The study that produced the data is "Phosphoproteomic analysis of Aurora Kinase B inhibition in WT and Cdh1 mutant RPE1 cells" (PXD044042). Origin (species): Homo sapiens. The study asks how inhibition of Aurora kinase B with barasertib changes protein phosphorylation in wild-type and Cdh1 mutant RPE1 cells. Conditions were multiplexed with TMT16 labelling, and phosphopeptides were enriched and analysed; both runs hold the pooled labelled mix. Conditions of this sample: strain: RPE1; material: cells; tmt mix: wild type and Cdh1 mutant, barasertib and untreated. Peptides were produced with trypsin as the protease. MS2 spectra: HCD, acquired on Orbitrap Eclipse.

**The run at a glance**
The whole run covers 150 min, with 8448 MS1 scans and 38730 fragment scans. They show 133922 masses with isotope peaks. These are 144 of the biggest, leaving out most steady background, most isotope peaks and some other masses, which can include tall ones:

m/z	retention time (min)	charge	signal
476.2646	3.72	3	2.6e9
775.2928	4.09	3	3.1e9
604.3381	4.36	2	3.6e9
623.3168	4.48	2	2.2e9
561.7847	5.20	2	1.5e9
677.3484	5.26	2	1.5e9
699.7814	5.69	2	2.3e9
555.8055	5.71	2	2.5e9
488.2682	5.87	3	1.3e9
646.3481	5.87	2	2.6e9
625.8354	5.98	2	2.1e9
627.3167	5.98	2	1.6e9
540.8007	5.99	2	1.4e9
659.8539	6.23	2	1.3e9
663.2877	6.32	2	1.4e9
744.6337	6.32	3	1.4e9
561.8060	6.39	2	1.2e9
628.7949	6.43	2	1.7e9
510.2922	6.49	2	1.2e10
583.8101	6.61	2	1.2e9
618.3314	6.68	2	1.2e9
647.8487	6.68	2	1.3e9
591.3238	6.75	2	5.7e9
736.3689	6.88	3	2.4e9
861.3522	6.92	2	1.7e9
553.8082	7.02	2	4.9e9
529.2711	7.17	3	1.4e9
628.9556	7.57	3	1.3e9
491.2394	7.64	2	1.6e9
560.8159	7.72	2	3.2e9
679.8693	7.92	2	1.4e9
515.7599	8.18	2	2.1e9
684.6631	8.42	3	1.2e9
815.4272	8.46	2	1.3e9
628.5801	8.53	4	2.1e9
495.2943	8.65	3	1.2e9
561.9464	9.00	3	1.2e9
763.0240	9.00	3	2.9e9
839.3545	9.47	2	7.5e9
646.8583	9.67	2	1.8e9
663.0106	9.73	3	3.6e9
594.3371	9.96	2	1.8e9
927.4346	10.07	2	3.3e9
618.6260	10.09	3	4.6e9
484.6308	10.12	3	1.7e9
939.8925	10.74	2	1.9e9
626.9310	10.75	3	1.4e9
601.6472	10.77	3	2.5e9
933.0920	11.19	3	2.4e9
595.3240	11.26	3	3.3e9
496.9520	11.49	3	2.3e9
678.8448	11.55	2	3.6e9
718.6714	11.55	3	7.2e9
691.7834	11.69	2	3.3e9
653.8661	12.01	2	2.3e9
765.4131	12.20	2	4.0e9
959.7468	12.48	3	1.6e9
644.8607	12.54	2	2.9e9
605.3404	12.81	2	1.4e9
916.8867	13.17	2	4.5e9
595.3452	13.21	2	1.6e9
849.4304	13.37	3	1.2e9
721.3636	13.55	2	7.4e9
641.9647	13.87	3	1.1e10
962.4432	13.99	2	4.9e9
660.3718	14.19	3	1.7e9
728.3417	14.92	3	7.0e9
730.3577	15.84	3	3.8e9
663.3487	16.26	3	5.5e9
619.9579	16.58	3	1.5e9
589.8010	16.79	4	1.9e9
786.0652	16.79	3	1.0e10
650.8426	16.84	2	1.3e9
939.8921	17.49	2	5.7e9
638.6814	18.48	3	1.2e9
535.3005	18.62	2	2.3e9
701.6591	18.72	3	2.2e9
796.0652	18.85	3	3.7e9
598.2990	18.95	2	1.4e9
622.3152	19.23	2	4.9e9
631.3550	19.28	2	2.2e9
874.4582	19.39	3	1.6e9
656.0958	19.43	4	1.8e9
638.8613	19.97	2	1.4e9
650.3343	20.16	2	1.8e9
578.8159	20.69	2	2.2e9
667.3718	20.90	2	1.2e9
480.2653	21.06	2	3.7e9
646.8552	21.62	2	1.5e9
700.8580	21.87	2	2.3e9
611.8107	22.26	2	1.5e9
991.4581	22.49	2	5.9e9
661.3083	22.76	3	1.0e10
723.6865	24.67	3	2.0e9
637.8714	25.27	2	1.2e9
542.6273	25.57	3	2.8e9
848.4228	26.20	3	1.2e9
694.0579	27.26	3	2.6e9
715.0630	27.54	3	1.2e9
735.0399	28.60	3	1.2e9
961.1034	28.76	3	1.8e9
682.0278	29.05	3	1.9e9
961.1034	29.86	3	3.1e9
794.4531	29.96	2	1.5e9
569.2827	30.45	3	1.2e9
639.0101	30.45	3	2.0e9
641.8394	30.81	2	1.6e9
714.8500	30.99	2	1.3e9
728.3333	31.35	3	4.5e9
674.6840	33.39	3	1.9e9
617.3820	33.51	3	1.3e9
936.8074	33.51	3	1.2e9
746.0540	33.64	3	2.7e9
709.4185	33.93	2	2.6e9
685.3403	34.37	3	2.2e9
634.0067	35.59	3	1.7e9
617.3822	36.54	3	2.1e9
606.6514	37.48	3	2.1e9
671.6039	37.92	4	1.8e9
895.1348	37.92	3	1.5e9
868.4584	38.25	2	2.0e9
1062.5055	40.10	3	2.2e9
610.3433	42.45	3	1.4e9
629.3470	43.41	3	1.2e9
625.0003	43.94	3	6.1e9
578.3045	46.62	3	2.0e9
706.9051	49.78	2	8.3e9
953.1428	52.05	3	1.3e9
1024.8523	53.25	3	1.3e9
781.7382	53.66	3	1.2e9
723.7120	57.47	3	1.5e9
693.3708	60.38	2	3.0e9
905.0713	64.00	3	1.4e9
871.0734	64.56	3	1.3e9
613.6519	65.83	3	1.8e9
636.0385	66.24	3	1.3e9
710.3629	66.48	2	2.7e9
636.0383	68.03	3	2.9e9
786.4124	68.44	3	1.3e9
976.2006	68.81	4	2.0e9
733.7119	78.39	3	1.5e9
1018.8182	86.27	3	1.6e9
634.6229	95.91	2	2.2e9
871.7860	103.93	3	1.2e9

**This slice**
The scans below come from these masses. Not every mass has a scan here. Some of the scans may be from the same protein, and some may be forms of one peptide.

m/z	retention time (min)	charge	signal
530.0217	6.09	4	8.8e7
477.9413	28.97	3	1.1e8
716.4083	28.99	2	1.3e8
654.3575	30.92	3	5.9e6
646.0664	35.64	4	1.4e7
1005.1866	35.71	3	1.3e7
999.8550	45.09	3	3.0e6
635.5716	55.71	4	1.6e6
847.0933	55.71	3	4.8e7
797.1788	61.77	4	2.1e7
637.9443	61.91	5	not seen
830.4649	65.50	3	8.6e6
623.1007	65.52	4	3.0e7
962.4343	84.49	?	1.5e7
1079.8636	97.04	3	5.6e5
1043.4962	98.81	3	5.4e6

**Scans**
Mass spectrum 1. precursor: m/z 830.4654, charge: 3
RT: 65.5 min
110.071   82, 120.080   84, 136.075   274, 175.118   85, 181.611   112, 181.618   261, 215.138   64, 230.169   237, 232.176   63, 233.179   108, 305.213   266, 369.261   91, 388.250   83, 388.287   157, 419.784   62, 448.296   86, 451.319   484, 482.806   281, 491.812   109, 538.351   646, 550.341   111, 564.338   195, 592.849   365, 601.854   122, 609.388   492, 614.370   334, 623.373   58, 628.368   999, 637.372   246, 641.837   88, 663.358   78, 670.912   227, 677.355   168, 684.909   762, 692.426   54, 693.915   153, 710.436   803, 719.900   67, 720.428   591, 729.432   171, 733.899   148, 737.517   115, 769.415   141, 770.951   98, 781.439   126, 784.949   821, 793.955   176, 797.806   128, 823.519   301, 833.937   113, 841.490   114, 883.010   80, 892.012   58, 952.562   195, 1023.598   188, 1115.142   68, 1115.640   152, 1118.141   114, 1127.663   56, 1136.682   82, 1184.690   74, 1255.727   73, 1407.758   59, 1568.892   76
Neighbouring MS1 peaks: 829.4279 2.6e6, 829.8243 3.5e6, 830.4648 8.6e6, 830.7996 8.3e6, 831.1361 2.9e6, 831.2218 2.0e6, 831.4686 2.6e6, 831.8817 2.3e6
What each peak is:
m/z 451.319: y1
m/z 538.351: y2
m/z 609.388: y3
m/z 710.436: y4
m/z 823.519: y5
m/z 952.562: y6
m/z 1023.598: y7
m/z 1136.682: y8
m/z 737.517: b1
m/z 369.261: b1^2
m/z 419.784: b2^2
m/z 448.296: b3^2
m/z 641.837: b6^2
m/z 677.355: b7^2
m/z 733.899: b8^2
m/z 769.415: b9^2
m/z 833.937: b10^2
m/z 692.426: y4-H2O
m/z 482.806: b4-H3PO4^2
m/z 1127.663: b5-H3PO4
m/z 564.338: b5-H3PO4^2
m/z 1184.690: b6-H3PO4
m/z 592.849: b6-H3PO4^2
m/z 1255.727: b7-H3PO4
m/z 628.368: b7-H3PO4^2
m/z 684.909: b8-H3PO4^2
m/z 720.428: b9-H3PO4^2
m/z 1568.892: b10-H3PO4
m/z 784.949: b10-H3PO4^2
m/z 841.490: b11-H3PO4^2
m/z 892.012: b12-H3PO4^2
m/z 797.806: precursor-H3PO4^3
m/z 215.138: internal IT
m/z 136.075: imm(Y)
m/z 305.213: intact tag
Proposed sequence: [TMTpro]-K[TMTpro]TGS[Phospho]YGALAEITASK[TMTpro]
Confidence: 99%
Alternative assignments: none found
Protein: Protein phosphatase 1 regulatory subunit 12A (PPP1R12A, O14974)

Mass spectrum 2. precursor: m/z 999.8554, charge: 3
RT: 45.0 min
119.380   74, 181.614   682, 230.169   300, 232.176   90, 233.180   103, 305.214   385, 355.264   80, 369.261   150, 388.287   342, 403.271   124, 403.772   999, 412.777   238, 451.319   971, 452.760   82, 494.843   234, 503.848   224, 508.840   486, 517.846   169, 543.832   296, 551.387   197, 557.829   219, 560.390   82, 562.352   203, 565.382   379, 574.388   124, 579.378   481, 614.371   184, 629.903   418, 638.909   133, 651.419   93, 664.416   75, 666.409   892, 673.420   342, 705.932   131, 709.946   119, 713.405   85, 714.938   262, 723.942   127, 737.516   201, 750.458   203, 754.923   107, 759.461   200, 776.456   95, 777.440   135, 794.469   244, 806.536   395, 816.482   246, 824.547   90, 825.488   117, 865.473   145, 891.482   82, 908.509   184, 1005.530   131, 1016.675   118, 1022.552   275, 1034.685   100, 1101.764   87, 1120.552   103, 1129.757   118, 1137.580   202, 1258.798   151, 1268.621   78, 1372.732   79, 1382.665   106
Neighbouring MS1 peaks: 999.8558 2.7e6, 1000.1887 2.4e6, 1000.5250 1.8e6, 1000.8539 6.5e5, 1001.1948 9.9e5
What each peak is:
m/z 451.319: y1
m/z 579.378: y2
m/z 666.409: y3
m/z 794.469: y4
m/z 908.509: y5
m/z 1022.552: y6
m/z 1137.580: y7
m/z 1268.621: y8
m/z 1382.665: y9
m/z 737.516: b1
m/z 369.261: b1^2
m/z 452.760: b2^2
m/z 557.829: b4^2
m/z 614.371: b5^2
m/z 865.473: b10^2
m/z 562.352: y2-NH3
m/z 776.456: y4-H2O
m/z 777.440: y4-NH3
m/z 891.482: y5-NH3
m/z 1005.530: y6-NH3
m/z 1120.552: y7-NH3
m/z 806.536: b2-H3PO4
m/z 403.772: b2-H3PO4^2
m/z 1016.675: b4-H3PO4
m/z 508.840: b4-H3PO4^2
m/z 1129.757: b5-H3PO4
m/z 565.382: b5-H3PO4^2
m/z 1258.798: b6-H3PO4
m/z 629.903: b6-H3PO4^2
m/z 673.420: b7-H3PO4^2
m/z 713.405: b7-H2O^2
m/z 723.942: b8-H3PO4^2
m/z 759.461: b9-H3PO4^2
m/z 816.482: b10-H3PO4^2
m/z 305.214: intact tag
Proposed sequence: [TMTpro]-K[TMTpro]S[Phospho]PLIESTANMDNNQSQK[TMTpro]
Confidence: 99%
Alternative assignments: none found
Protein: Protein phosphatase 1 regulatory subunit 12A (PPP1R12A, O14974)

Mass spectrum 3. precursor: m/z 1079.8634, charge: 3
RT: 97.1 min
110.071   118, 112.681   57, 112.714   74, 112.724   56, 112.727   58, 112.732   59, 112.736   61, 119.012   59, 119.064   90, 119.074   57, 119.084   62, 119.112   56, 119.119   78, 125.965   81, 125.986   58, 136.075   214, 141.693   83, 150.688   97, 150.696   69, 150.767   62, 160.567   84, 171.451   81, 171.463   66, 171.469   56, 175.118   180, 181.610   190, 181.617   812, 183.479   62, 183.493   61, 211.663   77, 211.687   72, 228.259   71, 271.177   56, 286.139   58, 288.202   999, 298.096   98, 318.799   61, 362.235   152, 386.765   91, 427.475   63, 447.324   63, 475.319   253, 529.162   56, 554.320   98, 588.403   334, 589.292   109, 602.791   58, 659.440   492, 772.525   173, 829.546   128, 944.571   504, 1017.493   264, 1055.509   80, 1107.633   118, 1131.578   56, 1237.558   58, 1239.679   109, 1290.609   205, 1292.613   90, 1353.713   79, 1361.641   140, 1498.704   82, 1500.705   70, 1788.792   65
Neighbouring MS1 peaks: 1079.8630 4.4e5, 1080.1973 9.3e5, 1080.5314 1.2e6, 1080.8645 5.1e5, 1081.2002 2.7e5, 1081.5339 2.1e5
What each peak is:
m/z 175.118: y1
m/z 288.202: y2
m/z 589.292: y5
m/z 1017.493: y10
m/z 1290.609: y12
m/z 1361.641: y13
m/z 1498.704: y14
m/z 362.235: b1
m/z 475.319: b2
m/z 588.403: b3
m/z 659.440: b4
m/z 772.525: b5
m/z 829.546: b6
m/z 944.571: b7
m/z 1107.633: b8
m/z 271.177: y2-NH3
m/z 447.324: a2
m/z 286.139: internal LGD
m/z 298.096: internal C[Carbamidomethyl]H
m/z 529.162: internal C[Carbamidomethyl]HAC[Carbamidomethyl]
m/z 110.071: imm(H)
m/z 136.075: imm(Y)
Proposed sequence: [TMTpro]-GLLALGDYMNVQC[Carbamidomethyl]HAC[Carbamidomethyl]IGGTNVGEDIR
Confidence: 99%
Alternative assignments: none found
Protein: Eukaryotic initiation factor 4A-III (EIF4A3, P38919)

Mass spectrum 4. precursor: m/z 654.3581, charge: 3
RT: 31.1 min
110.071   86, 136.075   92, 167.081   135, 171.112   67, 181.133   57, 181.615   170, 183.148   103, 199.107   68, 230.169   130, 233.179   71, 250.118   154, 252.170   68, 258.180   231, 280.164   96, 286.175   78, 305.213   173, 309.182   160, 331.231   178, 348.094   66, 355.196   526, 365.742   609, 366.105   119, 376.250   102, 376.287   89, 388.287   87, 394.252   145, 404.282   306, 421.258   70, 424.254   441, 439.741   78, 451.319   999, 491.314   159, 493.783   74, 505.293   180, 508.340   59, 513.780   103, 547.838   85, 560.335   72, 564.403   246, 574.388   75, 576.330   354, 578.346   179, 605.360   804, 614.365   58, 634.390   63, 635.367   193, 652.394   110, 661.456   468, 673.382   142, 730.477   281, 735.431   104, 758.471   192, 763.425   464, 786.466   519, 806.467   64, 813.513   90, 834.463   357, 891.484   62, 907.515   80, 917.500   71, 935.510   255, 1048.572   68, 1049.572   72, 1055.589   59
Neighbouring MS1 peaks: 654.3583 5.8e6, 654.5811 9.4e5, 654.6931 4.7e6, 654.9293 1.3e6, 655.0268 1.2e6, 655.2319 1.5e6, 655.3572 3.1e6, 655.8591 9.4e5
What each peak is:
m/z 451.319: y1
m/z 564.403: y2
m/z 661.456: y3
m/z 331.231: y3^2
m/z 513.780: y6^2
m/z 404.282: b1
m/z 491.314: b2
m/z 578.346: b3
m/z 635.367: b4
m/z 763.425: b5
m/z 834.463: b6
m/z 935.510: b7
m/z 730.477: y4-H3PO4
m/z 365.742: y4-H3PO4^2
m/z 560.335: b3-H2O
m/z 917.500: b7-H2O
m/z 376.287: a1
m/z 735.431: a5
m/z 806.467: a6
m/z 907.515: a7
m/z 171.112: internal TP-CO
m/z 199.107: internal TP
m/z 348.094: internal PTS[Phospho]-H2O
m/z 366.105: internal PTS[Phospho]
m/z 305.213: intact tag
Proposed sequence: [TMTpro]-VSSGQATPTS[Phospho]PIK[TMTpro]
Confidence: 98%
Alternative assignments: none found
Protein: Protein phosphatase 1 regulatory subunit 12A (PPP1R12A, O14974)

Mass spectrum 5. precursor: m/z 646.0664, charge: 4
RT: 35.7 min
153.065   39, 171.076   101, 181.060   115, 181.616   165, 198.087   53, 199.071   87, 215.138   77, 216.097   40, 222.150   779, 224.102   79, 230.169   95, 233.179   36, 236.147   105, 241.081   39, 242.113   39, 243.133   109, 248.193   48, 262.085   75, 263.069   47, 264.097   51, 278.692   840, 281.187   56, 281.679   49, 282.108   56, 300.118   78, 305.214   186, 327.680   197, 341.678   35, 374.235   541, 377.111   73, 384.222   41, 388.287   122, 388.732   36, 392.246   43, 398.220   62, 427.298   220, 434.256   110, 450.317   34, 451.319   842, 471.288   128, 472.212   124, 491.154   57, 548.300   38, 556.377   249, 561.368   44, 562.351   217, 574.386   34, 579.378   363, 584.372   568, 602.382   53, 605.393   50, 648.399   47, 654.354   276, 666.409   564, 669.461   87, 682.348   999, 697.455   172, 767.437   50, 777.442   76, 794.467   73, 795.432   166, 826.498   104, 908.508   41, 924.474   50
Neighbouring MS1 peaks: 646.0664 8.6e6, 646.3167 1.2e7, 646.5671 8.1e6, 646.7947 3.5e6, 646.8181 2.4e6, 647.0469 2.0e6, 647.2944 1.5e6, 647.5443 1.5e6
Compared with scan 2, this peptide measures about 416.31 Da lighter. Recurring here: that scan's y1, y2, y3, y4 and y5.
What each peak is:
m/z 451.319: y1
m/z 579.378: y2
m/z 666.409: y3
m/z 794.467: y4
m/z 908.508: y5
m/z 472.212: b1
m/z 682.348: b3
m/z 795.432: b4
m/z 924.474: b5
m/z 561.368: y2-H2O
m/z 562.351: y2-NH3
m/z 281.679: y2-NH3^2
m/z 648.399: y3-H2O
m/z 777.442: y4-NH3
m/z 388.732: y4-H2O^2
m/z 471.288: b2-H3PO4
m/z 584.372: b3-H3PO4
m/z 697.455: b4-H3PO4
m/z 826.498: b5-H3PO4
m/z 654.354: a3
m/z 767.437: a4
m/z 198.087: internal QS-H2O
m/z 215.138: internal IE-CO
m/z 216.097: internal QS
m/z 243.133: internal IE
m/z 262.085: internal NM[Oxidation]
m/z 263.069: internal M[Oxidation]D
m/z 377.111: internal NM[Oxidation]D
m/z 491.154: internal NM[Oxidation]DN
m/z 305.214: intact tag
Proposed sequence: [TMTpro]-S[Phospho]PLIESTANM[Oxidation]DNNQSQK[TMTpro]
Confidence: 99%
Alternative assignments: none found
Protein: Protein phosphatase 1 regulatory subunit 12A (PPP1R12A, O14974)

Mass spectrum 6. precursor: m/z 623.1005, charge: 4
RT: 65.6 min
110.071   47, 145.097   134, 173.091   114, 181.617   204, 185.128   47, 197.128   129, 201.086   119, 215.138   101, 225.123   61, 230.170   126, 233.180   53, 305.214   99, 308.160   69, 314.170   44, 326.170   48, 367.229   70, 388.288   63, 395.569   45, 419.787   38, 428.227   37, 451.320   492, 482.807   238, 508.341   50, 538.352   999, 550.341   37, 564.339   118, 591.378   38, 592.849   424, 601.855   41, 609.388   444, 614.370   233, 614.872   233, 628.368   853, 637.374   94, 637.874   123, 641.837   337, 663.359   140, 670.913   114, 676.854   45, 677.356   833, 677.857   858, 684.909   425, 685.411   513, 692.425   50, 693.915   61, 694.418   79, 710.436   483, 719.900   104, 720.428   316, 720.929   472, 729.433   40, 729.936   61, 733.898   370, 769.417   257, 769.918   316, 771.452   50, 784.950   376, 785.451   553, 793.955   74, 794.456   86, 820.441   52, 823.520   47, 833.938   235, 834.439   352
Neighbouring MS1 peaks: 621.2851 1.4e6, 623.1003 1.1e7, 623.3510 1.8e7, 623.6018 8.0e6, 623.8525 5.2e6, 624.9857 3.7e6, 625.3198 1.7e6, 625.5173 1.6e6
The same neutral mass as scan 1, at another charge and at about the same time. The peaks in common include that scan's b8^2, b9^2, b10^2, y1, y2, y3, y4 and y5.
What each peak is:
m/z 451.320: y1
m/z 538.352: y2
m/z 609.388: y3
m/z 710.436: y4
m/z 823.520: y5
m/z 419.787: b2^2
m/z 641.837: b6^2
m/z 677.356: b7^2
m/z 733.898: b8^2
m/z 769.417: b9^2
m/z 833.938: b10^2
m/z 591.378: y3-H2O
m/z 692.425: y4-H2O
m/z 482.807: b4-H3PO4^2
m/z 564.339: b5-H3PO4^2
m/z 592.849: b6-H3PO4^2
m/z 628.368: b7-H3PO4^2
m/z 684.909: b8-H3PO4^2
m/z 720.428: b9-H3PO4^2
m/z 784.950: b10-H3PO4^2
m/z 145.097: internal TA-CO
m/z 173.091: internal TA
m/z 185.128: internal AL
m/z 197.128: internal IT-H2O
m/z 201.086: internal AE
m/z 215.138: internal IT
m/z 314.170: internal LAE
m/z 305.214: intact tag
m/z 677.857: b7^2 M+1
m/z 685.411: b8-H3PO4^2 M+1
m/z 720.929: b9-H3PO4^2 M+1
m/z 769.918: b9^2 M+1
m/z 785.451: b10-H3PO4^2 M+1
m/z 834.439: b10^2 M+1
Proposed sequence: [TMTpro]-K[TMTpro]TGS[Phospho]YGALAEITASK[TMTpro]
Confidence: 80%
Alternative assignments: [TMTpro]-K[TMTpro]T[Phospho]GSYGALAEITASK[TMTpro] (confidence 20%)
Too few site-determining ions to place the modification firmly.
Protein: Protein phosphatase 1 regulatory subunit 12A (PPP1R12A, O14974)

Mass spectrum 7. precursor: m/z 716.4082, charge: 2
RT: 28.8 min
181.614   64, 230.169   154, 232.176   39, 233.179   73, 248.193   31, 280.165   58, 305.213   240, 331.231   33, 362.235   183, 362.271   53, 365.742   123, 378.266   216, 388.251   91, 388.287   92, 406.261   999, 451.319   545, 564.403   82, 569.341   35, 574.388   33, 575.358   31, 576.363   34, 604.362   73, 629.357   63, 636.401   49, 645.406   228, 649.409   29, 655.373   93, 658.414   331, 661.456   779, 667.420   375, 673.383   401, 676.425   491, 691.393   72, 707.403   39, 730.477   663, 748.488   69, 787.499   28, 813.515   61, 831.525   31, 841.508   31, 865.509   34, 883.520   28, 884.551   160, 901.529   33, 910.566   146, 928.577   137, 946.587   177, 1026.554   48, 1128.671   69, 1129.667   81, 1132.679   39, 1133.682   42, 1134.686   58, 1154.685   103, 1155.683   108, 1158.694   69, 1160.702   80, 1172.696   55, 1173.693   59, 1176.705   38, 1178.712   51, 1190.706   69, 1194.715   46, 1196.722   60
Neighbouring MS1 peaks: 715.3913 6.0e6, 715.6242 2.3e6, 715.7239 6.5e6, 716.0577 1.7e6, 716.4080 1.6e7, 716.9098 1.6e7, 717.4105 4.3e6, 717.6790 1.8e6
What each peak is:
m/z 451.319: y1
m/z 564.403: y2
m/z 661.456: y3
m/z 1026.554: y6
m/z 406.261: b1
m/z 604.362: b3
m/z 730.477: y4-H3PO4
m/z 365.742: y4-H3PO4^2
m/z 831.525: y5-H3PO4
m/z 928.577: y6-H3PO4
m/z 673.383: b4-H3PO4
m/z 883.520: b6-H3PO4
m/z 378.266: a1
m/z 576.363: a3
m/z 667.420: precursor-H3PO4^2
m/z 707.403: precursor-H2O^2
m/z 305.213: intact tag
Proposed sequence: [TMTpro]-TPTS[Phospho]PLK[TMTpro]
Confidence: 98%
Alternative assignments: none found
Protein: Protein phosphatase 1 regulatory subunit 12A (PPP1R12A, O14974) (or a close relative)

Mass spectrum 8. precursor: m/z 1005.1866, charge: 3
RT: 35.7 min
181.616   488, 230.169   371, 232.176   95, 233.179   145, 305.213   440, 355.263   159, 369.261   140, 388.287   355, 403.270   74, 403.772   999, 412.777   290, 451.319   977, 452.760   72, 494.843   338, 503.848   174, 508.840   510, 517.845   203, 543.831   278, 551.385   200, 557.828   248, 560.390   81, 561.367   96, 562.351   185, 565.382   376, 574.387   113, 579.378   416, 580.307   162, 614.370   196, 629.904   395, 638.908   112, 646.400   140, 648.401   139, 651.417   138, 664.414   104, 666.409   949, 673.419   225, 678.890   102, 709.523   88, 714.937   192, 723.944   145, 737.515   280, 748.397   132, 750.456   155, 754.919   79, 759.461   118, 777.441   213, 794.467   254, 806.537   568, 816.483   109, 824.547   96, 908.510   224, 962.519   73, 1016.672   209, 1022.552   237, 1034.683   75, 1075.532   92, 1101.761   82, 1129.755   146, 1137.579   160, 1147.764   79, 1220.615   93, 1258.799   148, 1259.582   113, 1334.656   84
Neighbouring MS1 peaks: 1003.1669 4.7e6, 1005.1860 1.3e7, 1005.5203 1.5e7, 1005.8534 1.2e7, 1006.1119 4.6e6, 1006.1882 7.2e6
Relative to scan 2, this peptide measures about 15.99 Da heavier. Recurring here: that scan's b5^2, y1, y2, y3, y4, y5, y6 and y7.
What each peak is:
m/z 451.319: y1
m/z 579.378: y2
m/z 666.409: y3
m/z 794.467: y4
m/z 908.510: y5
m/z 1022.552: y6
m/z 1137.579: y7
m/z 737.515: b1
m/z 369.261: b1^2
m/z 452.760: b2^2
m/z 557.828: b4^2
m/z 614.370: b5^2
m/z 678.890: b6^2
m/z 561.367: y2-H2O
m/z 562.351: y2-NH3
m/z 648.401: y3-H2O
m/z 777.441: y4-NH3
m/z 1220.615: y8-CH4SO
m/z 1334.656: y9-CH4SO
m/z 806.537: b2-H3PO4
m/z 403.772: b2-H3PO4^2
m/z 1016.672: b4-H3PO4
m/z 508.840: b4-H3PO4^2
m/z 1129.755: b5-H3PO4
m/z 565.382: b5-H3PO4^2
m/z 1258.799: b6-H3PO4
m/z 629.904: b6-H3PO4^2
m/z 673.419: b7-H3PO4^2
m/z 723.944: b8-H3PO4^2
m/z 759.461: b9-H3PO4^2
m/z 816.483: b10-H3PO4^2
m/z 709.523: a1
m/z 305.213: intact tag
Proposed sequence: [TMTpro]-K[TMTpro]S[Phospho]PLIESTANM[Oxidation]DNNQSQK[TMTpro]
Confidence: 99%
Alternative assignments: none found
Protein: Protein phosphatase 1 regulatory subunit 12A (PPP1R12A, O14974)

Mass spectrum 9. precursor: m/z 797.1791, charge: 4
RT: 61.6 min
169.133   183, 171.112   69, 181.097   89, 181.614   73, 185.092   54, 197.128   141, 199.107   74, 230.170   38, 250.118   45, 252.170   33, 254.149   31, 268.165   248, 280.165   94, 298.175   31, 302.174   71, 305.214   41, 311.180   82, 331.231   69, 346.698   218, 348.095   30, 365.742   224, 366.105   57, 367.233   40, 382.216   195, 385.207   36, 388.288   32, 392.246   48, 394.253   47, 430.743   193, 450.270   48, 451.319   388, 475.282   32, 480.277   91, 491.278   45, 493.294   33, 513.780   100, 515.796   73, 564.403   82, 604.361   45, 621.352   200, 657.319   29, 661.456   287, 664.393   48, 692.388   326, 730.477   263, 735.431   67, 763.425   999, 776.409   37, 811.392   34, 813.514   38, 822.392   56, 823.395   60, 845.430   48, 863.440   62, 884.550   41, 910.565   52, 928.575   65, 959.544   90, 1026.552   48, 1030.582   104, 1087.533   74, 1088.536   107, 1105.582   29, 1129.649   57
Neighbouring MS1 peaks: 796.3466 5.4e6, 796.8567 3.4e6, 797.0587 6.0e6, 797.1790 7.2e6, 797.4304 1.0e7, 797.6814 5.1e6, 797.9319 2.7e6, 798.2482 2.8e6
Relative to scan 4, this peptide measures about 1224.63 Da heavier. Shared peaks include that scan's y1, y2, y3, y3^2 and y6^2.
What each peak is:
m/z 451.319: y1
m/z 564.403: y2
m/z 661.456: y3
m/z 331.231: y3^2
m/z 1026.552: y6
m/z 513.780: y6^2
m/z 392.246: b1
m/z 493.294: b2
m/z 621.352: b3
m/z 692.388: b4
m/z 763.425: b5
m/z 959.544: b7
m/z 1030.582: b8
m/z 1129.649: b9
m/z 730.477: y4-H3PO4
m/z 365.742: y4-H3PO4^2
m/z 928.575: y6-H3PO4
m/z 475.282: b2-H2O
m/z 664.393: a4
m/z 735.431: a5
m/z 169.133: internal PV-CO
m/z 171.112: internal VA
m/z 181.097: internal TP-H2O
m/z 197.128: internal PV
m/z 199.107: internal TP
m/z 268.165: internal APV
m/z 280.165: internal PTV-H2O
m/z 298.175: internal PTV
m/z 348.095: internal PTS[Phospho]-H2O
m/z 366.105: internal PTS[Phospho]
m/z 367.233: internal PVAV
m/z 385.207: internal PTVS
m/z 305.214: intact tag
Proposed sequence: [TMTpro]-STQAAPVAVTTPTVSSGQATPTS[Phospho]PIK[TMTpro]
Confidence: 99%
Alternative assignments: none found
Protein: Protein phosphatase 1 regulatory subunit 12A (PPP1R12A, O14974)

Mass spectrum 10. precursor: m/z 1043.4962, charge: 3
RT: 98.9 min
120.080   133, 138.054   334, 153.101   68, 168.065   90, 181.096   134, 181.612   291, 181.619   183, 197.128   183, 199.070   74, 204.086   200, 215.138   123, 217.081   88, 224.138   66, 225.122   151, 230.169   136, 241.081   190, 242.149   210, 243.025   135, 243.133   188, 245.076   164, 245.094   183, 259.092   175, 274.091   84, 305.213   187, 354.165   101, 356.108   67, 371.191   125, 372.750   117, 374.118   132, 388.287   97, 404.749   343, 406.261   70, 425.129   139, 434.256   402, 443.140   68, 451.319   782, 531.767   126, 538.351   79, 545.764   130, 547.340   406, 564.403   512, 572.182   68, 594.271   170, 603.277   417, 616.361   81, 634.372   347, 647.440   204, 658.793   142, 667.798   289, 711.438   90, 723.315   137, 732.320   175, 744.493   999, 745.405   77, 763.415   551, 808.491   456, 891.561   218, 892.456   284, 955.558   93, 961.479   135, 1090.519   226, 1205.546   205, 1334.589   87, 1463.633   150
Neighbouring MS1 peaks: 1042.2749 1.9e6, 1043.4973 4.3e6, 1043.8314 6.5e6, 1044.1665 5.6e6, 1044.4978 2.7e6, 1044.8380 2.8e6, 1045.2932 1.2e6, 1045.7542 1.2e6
What each peak is:
m/z 451.319: y1
m/z 564.403: y2
m/z 711.438: y3
m/z 808.491: y4
m/z 404.749: y4^2
m/z 955.558: y5
m/z 434.256: b1
m/z 547.340: b2
m/z 634.372: b3
m/z 763.415: b4
m/z 892.456: b5
m/z 647.440: y3-CH4SO
m/z 744.493: y4-CH4SO
m/z 372.750: y4-CH4SO^2
m/z 891.561: y5-CH4SO
m/z 616.361: b3-H2O
m/z 745.405: b4-H2O
m/z 961.479: b6-H3PO4
m/z 1090.519: b7-H3PO4
m/z 1205.546: b8-H3PO4
m/z 1334.589: b9-H3PO4
m/z 1463.633: b10-H3PO4
m/z 406.261: a1
m/z 199.070: internal SE-H2O
m/z 215.138: internal EL-CO
m/z 217.081: internal SE
m/z 225.122: internal EL-H2O
m/z 241.081: internal EE-H2O
m/z 242.149: internal LQ
m/z 243.133: internal EL
m/z 245.076: internal ED
m/z 245.094: internal PM[Oxidation]
m/z 259.092: internal EE
m/z 356.108: internal EDE-H2O
m/z 371.191: internal ELQ
m/z 374.118: internal EDE
m/z 120.080: imm(F)
m/z 305.213: intact tag
Proposed sequence: [TMTpro]-ELSEES[Phospho]EDEELQLEEFPM[Oxidation]LK[TMTpro]
Confidence: 99%
Alternative assignments: none found
Protein: DnaJ homolog subfamily C member 2 (DNAJC2, Q99543)

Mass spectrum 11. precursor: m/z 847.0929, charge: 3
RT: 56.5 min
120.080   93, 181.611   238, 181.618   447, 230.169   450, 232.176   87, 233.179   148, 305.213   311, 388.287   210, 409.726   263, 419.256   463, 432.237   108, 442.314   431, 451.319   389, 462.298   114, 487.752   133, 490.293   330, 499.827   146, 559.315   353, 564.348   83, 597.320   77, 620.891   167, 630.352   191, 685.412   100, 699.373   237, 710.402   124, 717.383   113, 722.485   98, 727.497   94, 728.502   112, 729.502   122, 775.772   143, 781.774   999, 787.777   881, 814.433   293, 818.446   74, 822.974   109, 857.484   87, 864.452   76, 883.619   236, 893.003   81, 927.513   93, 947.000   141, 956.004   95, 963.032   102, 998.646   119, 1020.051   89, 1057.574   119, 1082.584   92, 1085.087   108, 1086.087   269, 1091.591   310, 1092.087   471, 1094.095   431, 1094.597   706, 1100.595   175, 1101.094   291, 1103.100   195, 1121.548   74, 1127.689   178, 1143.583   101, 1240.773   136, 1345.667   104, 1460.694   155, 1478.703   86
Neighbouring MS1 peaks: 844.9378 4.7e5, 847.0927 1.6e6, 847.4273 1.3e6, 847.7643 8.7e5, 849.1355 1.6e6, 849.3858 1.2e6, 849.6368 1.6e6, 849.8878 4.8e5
What each peak is:
m/z 451.319: y1
m/z 883.619: y2
m/z 442.314: y2^2
m/z 998.646: y3
m/z 499.827: y3^2
m/z 1127.689: y4
m/z 564.348: y4^2
m/z 1240.773: y5
m/z 620.891: y5^2
m/z 685.412: y6^2
m/z 822.974: y8^2
m/z 419.256: b1
m/z 490.293: b2
m/z 857.484: y9-H3PO4^2
m/z 893.003: y10-H3PO4^2
m/z 559.315: b3-H3PO4
m/z 630.352: b4-H3PO4
m/z 462.298: a2
m/z 814.433: precursor-H3PO4^3
m/z 120.080: imm(F)
m/z 305.213: intact tag
Proposed sequence: [TMTpro]-NAS[Phospho]AS[Phospho]FQELEDK[TMTpro]K[TMTpro]
Confidence: 99%
Alternative assignments: none found
Protein: DnaJ homolog subfamily C member 2 (DNAJC2, Q99543)

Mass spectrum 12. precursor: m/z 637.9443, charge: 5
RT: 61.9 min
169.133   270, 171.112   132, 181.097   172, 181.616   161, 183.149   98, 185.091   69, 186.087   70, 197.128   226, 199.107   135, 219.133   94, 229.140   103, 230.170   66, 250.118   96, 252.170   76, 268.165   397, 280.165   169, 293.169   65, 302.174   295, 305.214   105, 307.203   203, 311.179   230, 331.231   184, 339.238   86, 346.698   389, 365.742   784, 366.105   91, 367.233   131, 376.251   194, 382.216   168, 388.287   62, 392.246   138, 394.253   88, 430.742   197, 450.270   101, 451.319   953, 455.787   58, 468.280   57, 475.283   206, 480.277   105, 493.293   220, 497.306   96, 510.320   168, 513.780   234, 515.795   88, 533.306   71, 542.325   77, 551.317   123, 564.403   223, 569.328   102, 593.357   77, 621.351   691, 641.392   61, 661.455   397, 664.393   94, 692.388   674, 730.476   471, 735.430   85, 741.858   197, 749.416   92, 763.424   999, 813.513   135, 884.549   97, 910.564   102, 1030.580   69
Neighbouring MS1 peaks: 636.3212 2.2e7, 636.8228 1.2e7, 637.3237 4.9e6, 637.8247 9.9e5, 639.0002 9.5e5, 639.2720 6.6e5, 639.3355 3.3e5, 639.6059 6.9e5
Same neutral mass as scan 9, at another charge and at about the same time. Shared peaks include that scan's b4, b5, b8, y1, y2, y3, y3^2 and y6^2.
What each peak is:
m/z 451.319: y1
m/z 564.403: y2
m/z 661.455: y3
m/z 331.231: y3^2
m/z 513.780: y6^2
m/z 392.246: b1
m/z 493.293: b2
m/z 621.351: b3
m/z 692.388: b4
m/z 763.424: b5
m/z 1030.580: b8
m/z 730.476: y4-H3PO4
m/z 365.742: y4-H3PO4^2
m/z 475.283: b2-H2O
m/z 593.357: a3
m/z 664.393: a4
m/z 735.430: a5
m/z 169.133: internal PV-CO
m/z 171.112: internal VA
m/z 181.097: internal TP-H2O
m/z 186.087: internal GQ
m/z 197.128: internal PV
m/z 199.107: internal TP
m/z 268.165: internal APV
m/z 366.105: internal PTS[Phospho]
m/z 367.233: internal PVAV
m/z 468.280: internal PVAVT
m/z 569.328: internal PVAVTT
m/z 305.214: intact tag
Proposed sequence: [TMTpro]-STQAAPVAVTTPTVSSGQATPTS[Phospho]PIK[TMTpro]
Confidence: 90%
Alternative assignments: none found
Protein: Protein phosphatase 1 regulatory subunit 12A (PPP1R12A, O14974)

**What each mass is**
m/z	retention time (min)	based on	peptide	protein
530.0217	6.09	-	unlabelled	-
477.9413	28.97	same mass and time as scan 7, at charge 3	[TMTpro]-TPTS[Phospho]PLK[TMTpro]	PPP1R12A (or a close relative)
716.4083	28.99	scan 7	[TMTpro]-TPTS[Phospho]PLK[TMTpro]	PPP1R12A (or a close relative)
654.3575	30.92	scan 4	[TMTpro]-VSSGQATPTS[Phospho]PIK[TMTpro]	PPP1R12A
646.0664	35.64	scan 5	[TMTpro]-S[Phospho]PLIESTANM[Oxidation]DNNQSQK[TMTpro]	PPP1R12A
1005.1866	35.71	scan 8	[TMTpro]-K[TMTpro]S[Phospho]PLIESTANM[Oxidation]DNNQSQK[TMTpro]	PPP1R12A
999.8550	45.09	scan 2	[TMTpro]-K[TMTpro]S[Phospho]PLIESTANMDNNQSQK[TMTpro]	PPP1R12A
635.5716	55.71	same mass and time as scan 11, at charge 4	[TMTpro]-NAS[Phospho]AS[Phospho]FQELEDK[TMTpro]K[TMTpro]	DNAJC2
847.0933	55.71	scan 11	[TMTpro]-NAS[Phospho]AS[Phospho]FQELEDK[TMTpro]K[TMTpro]	DNAJC2
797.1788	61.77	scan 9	[TMTpro]-STQAAPVAVTTPTVSSGQATPTS[Phospho]PIK[TMTpro]	PPP1R12A
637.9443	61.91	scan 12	[TMTpro]-STQAAPVAVTTPTVSSGQATPTS[Phospho]PIK[TMTpro]	PPP1R12A
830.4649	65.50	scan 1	[TMTpro]-K[TMTpro]TGS[Phospho]YGALAEITASK[TMTpro]	PPP1R12A
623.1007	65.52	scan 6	[TMTpro]-K[TMTpro]TGS[Phospho]YGALAEITASK[TMTpro] (site uncertain)	PPP1R12A
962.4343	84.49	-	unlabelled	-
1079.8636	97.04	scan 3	[TMTpro]-GLLALGDYMNVQC[Carbamidomethyl]HAC[Carbamidomethyl]IGGTNVGEDIR	EIF4A3
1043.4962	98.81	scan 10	[TMTpro]-ELSEES[Phospho]EDEELQLEEFPM[Oxidation]LK[TMTpro]	DNAJC2

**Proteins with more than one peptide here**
- Scans 1, 2, 4, 5, 6, 7, 8, 9 and 12: 6 peptides of Protein phosphatase 1 regulatory subunit 12A (PPP1R12A, O14974). These scans cover residues 298-315, 387-412 and 442-456 of its 1030 residues. 1 of the peptides could also come from a close relative.
- Scans 10 and 11: 2 peptides of DnaJ homolog subfamily C member 2 (DNAJC2, Q99543). These scans cover residues 45-77 of its 621 residues.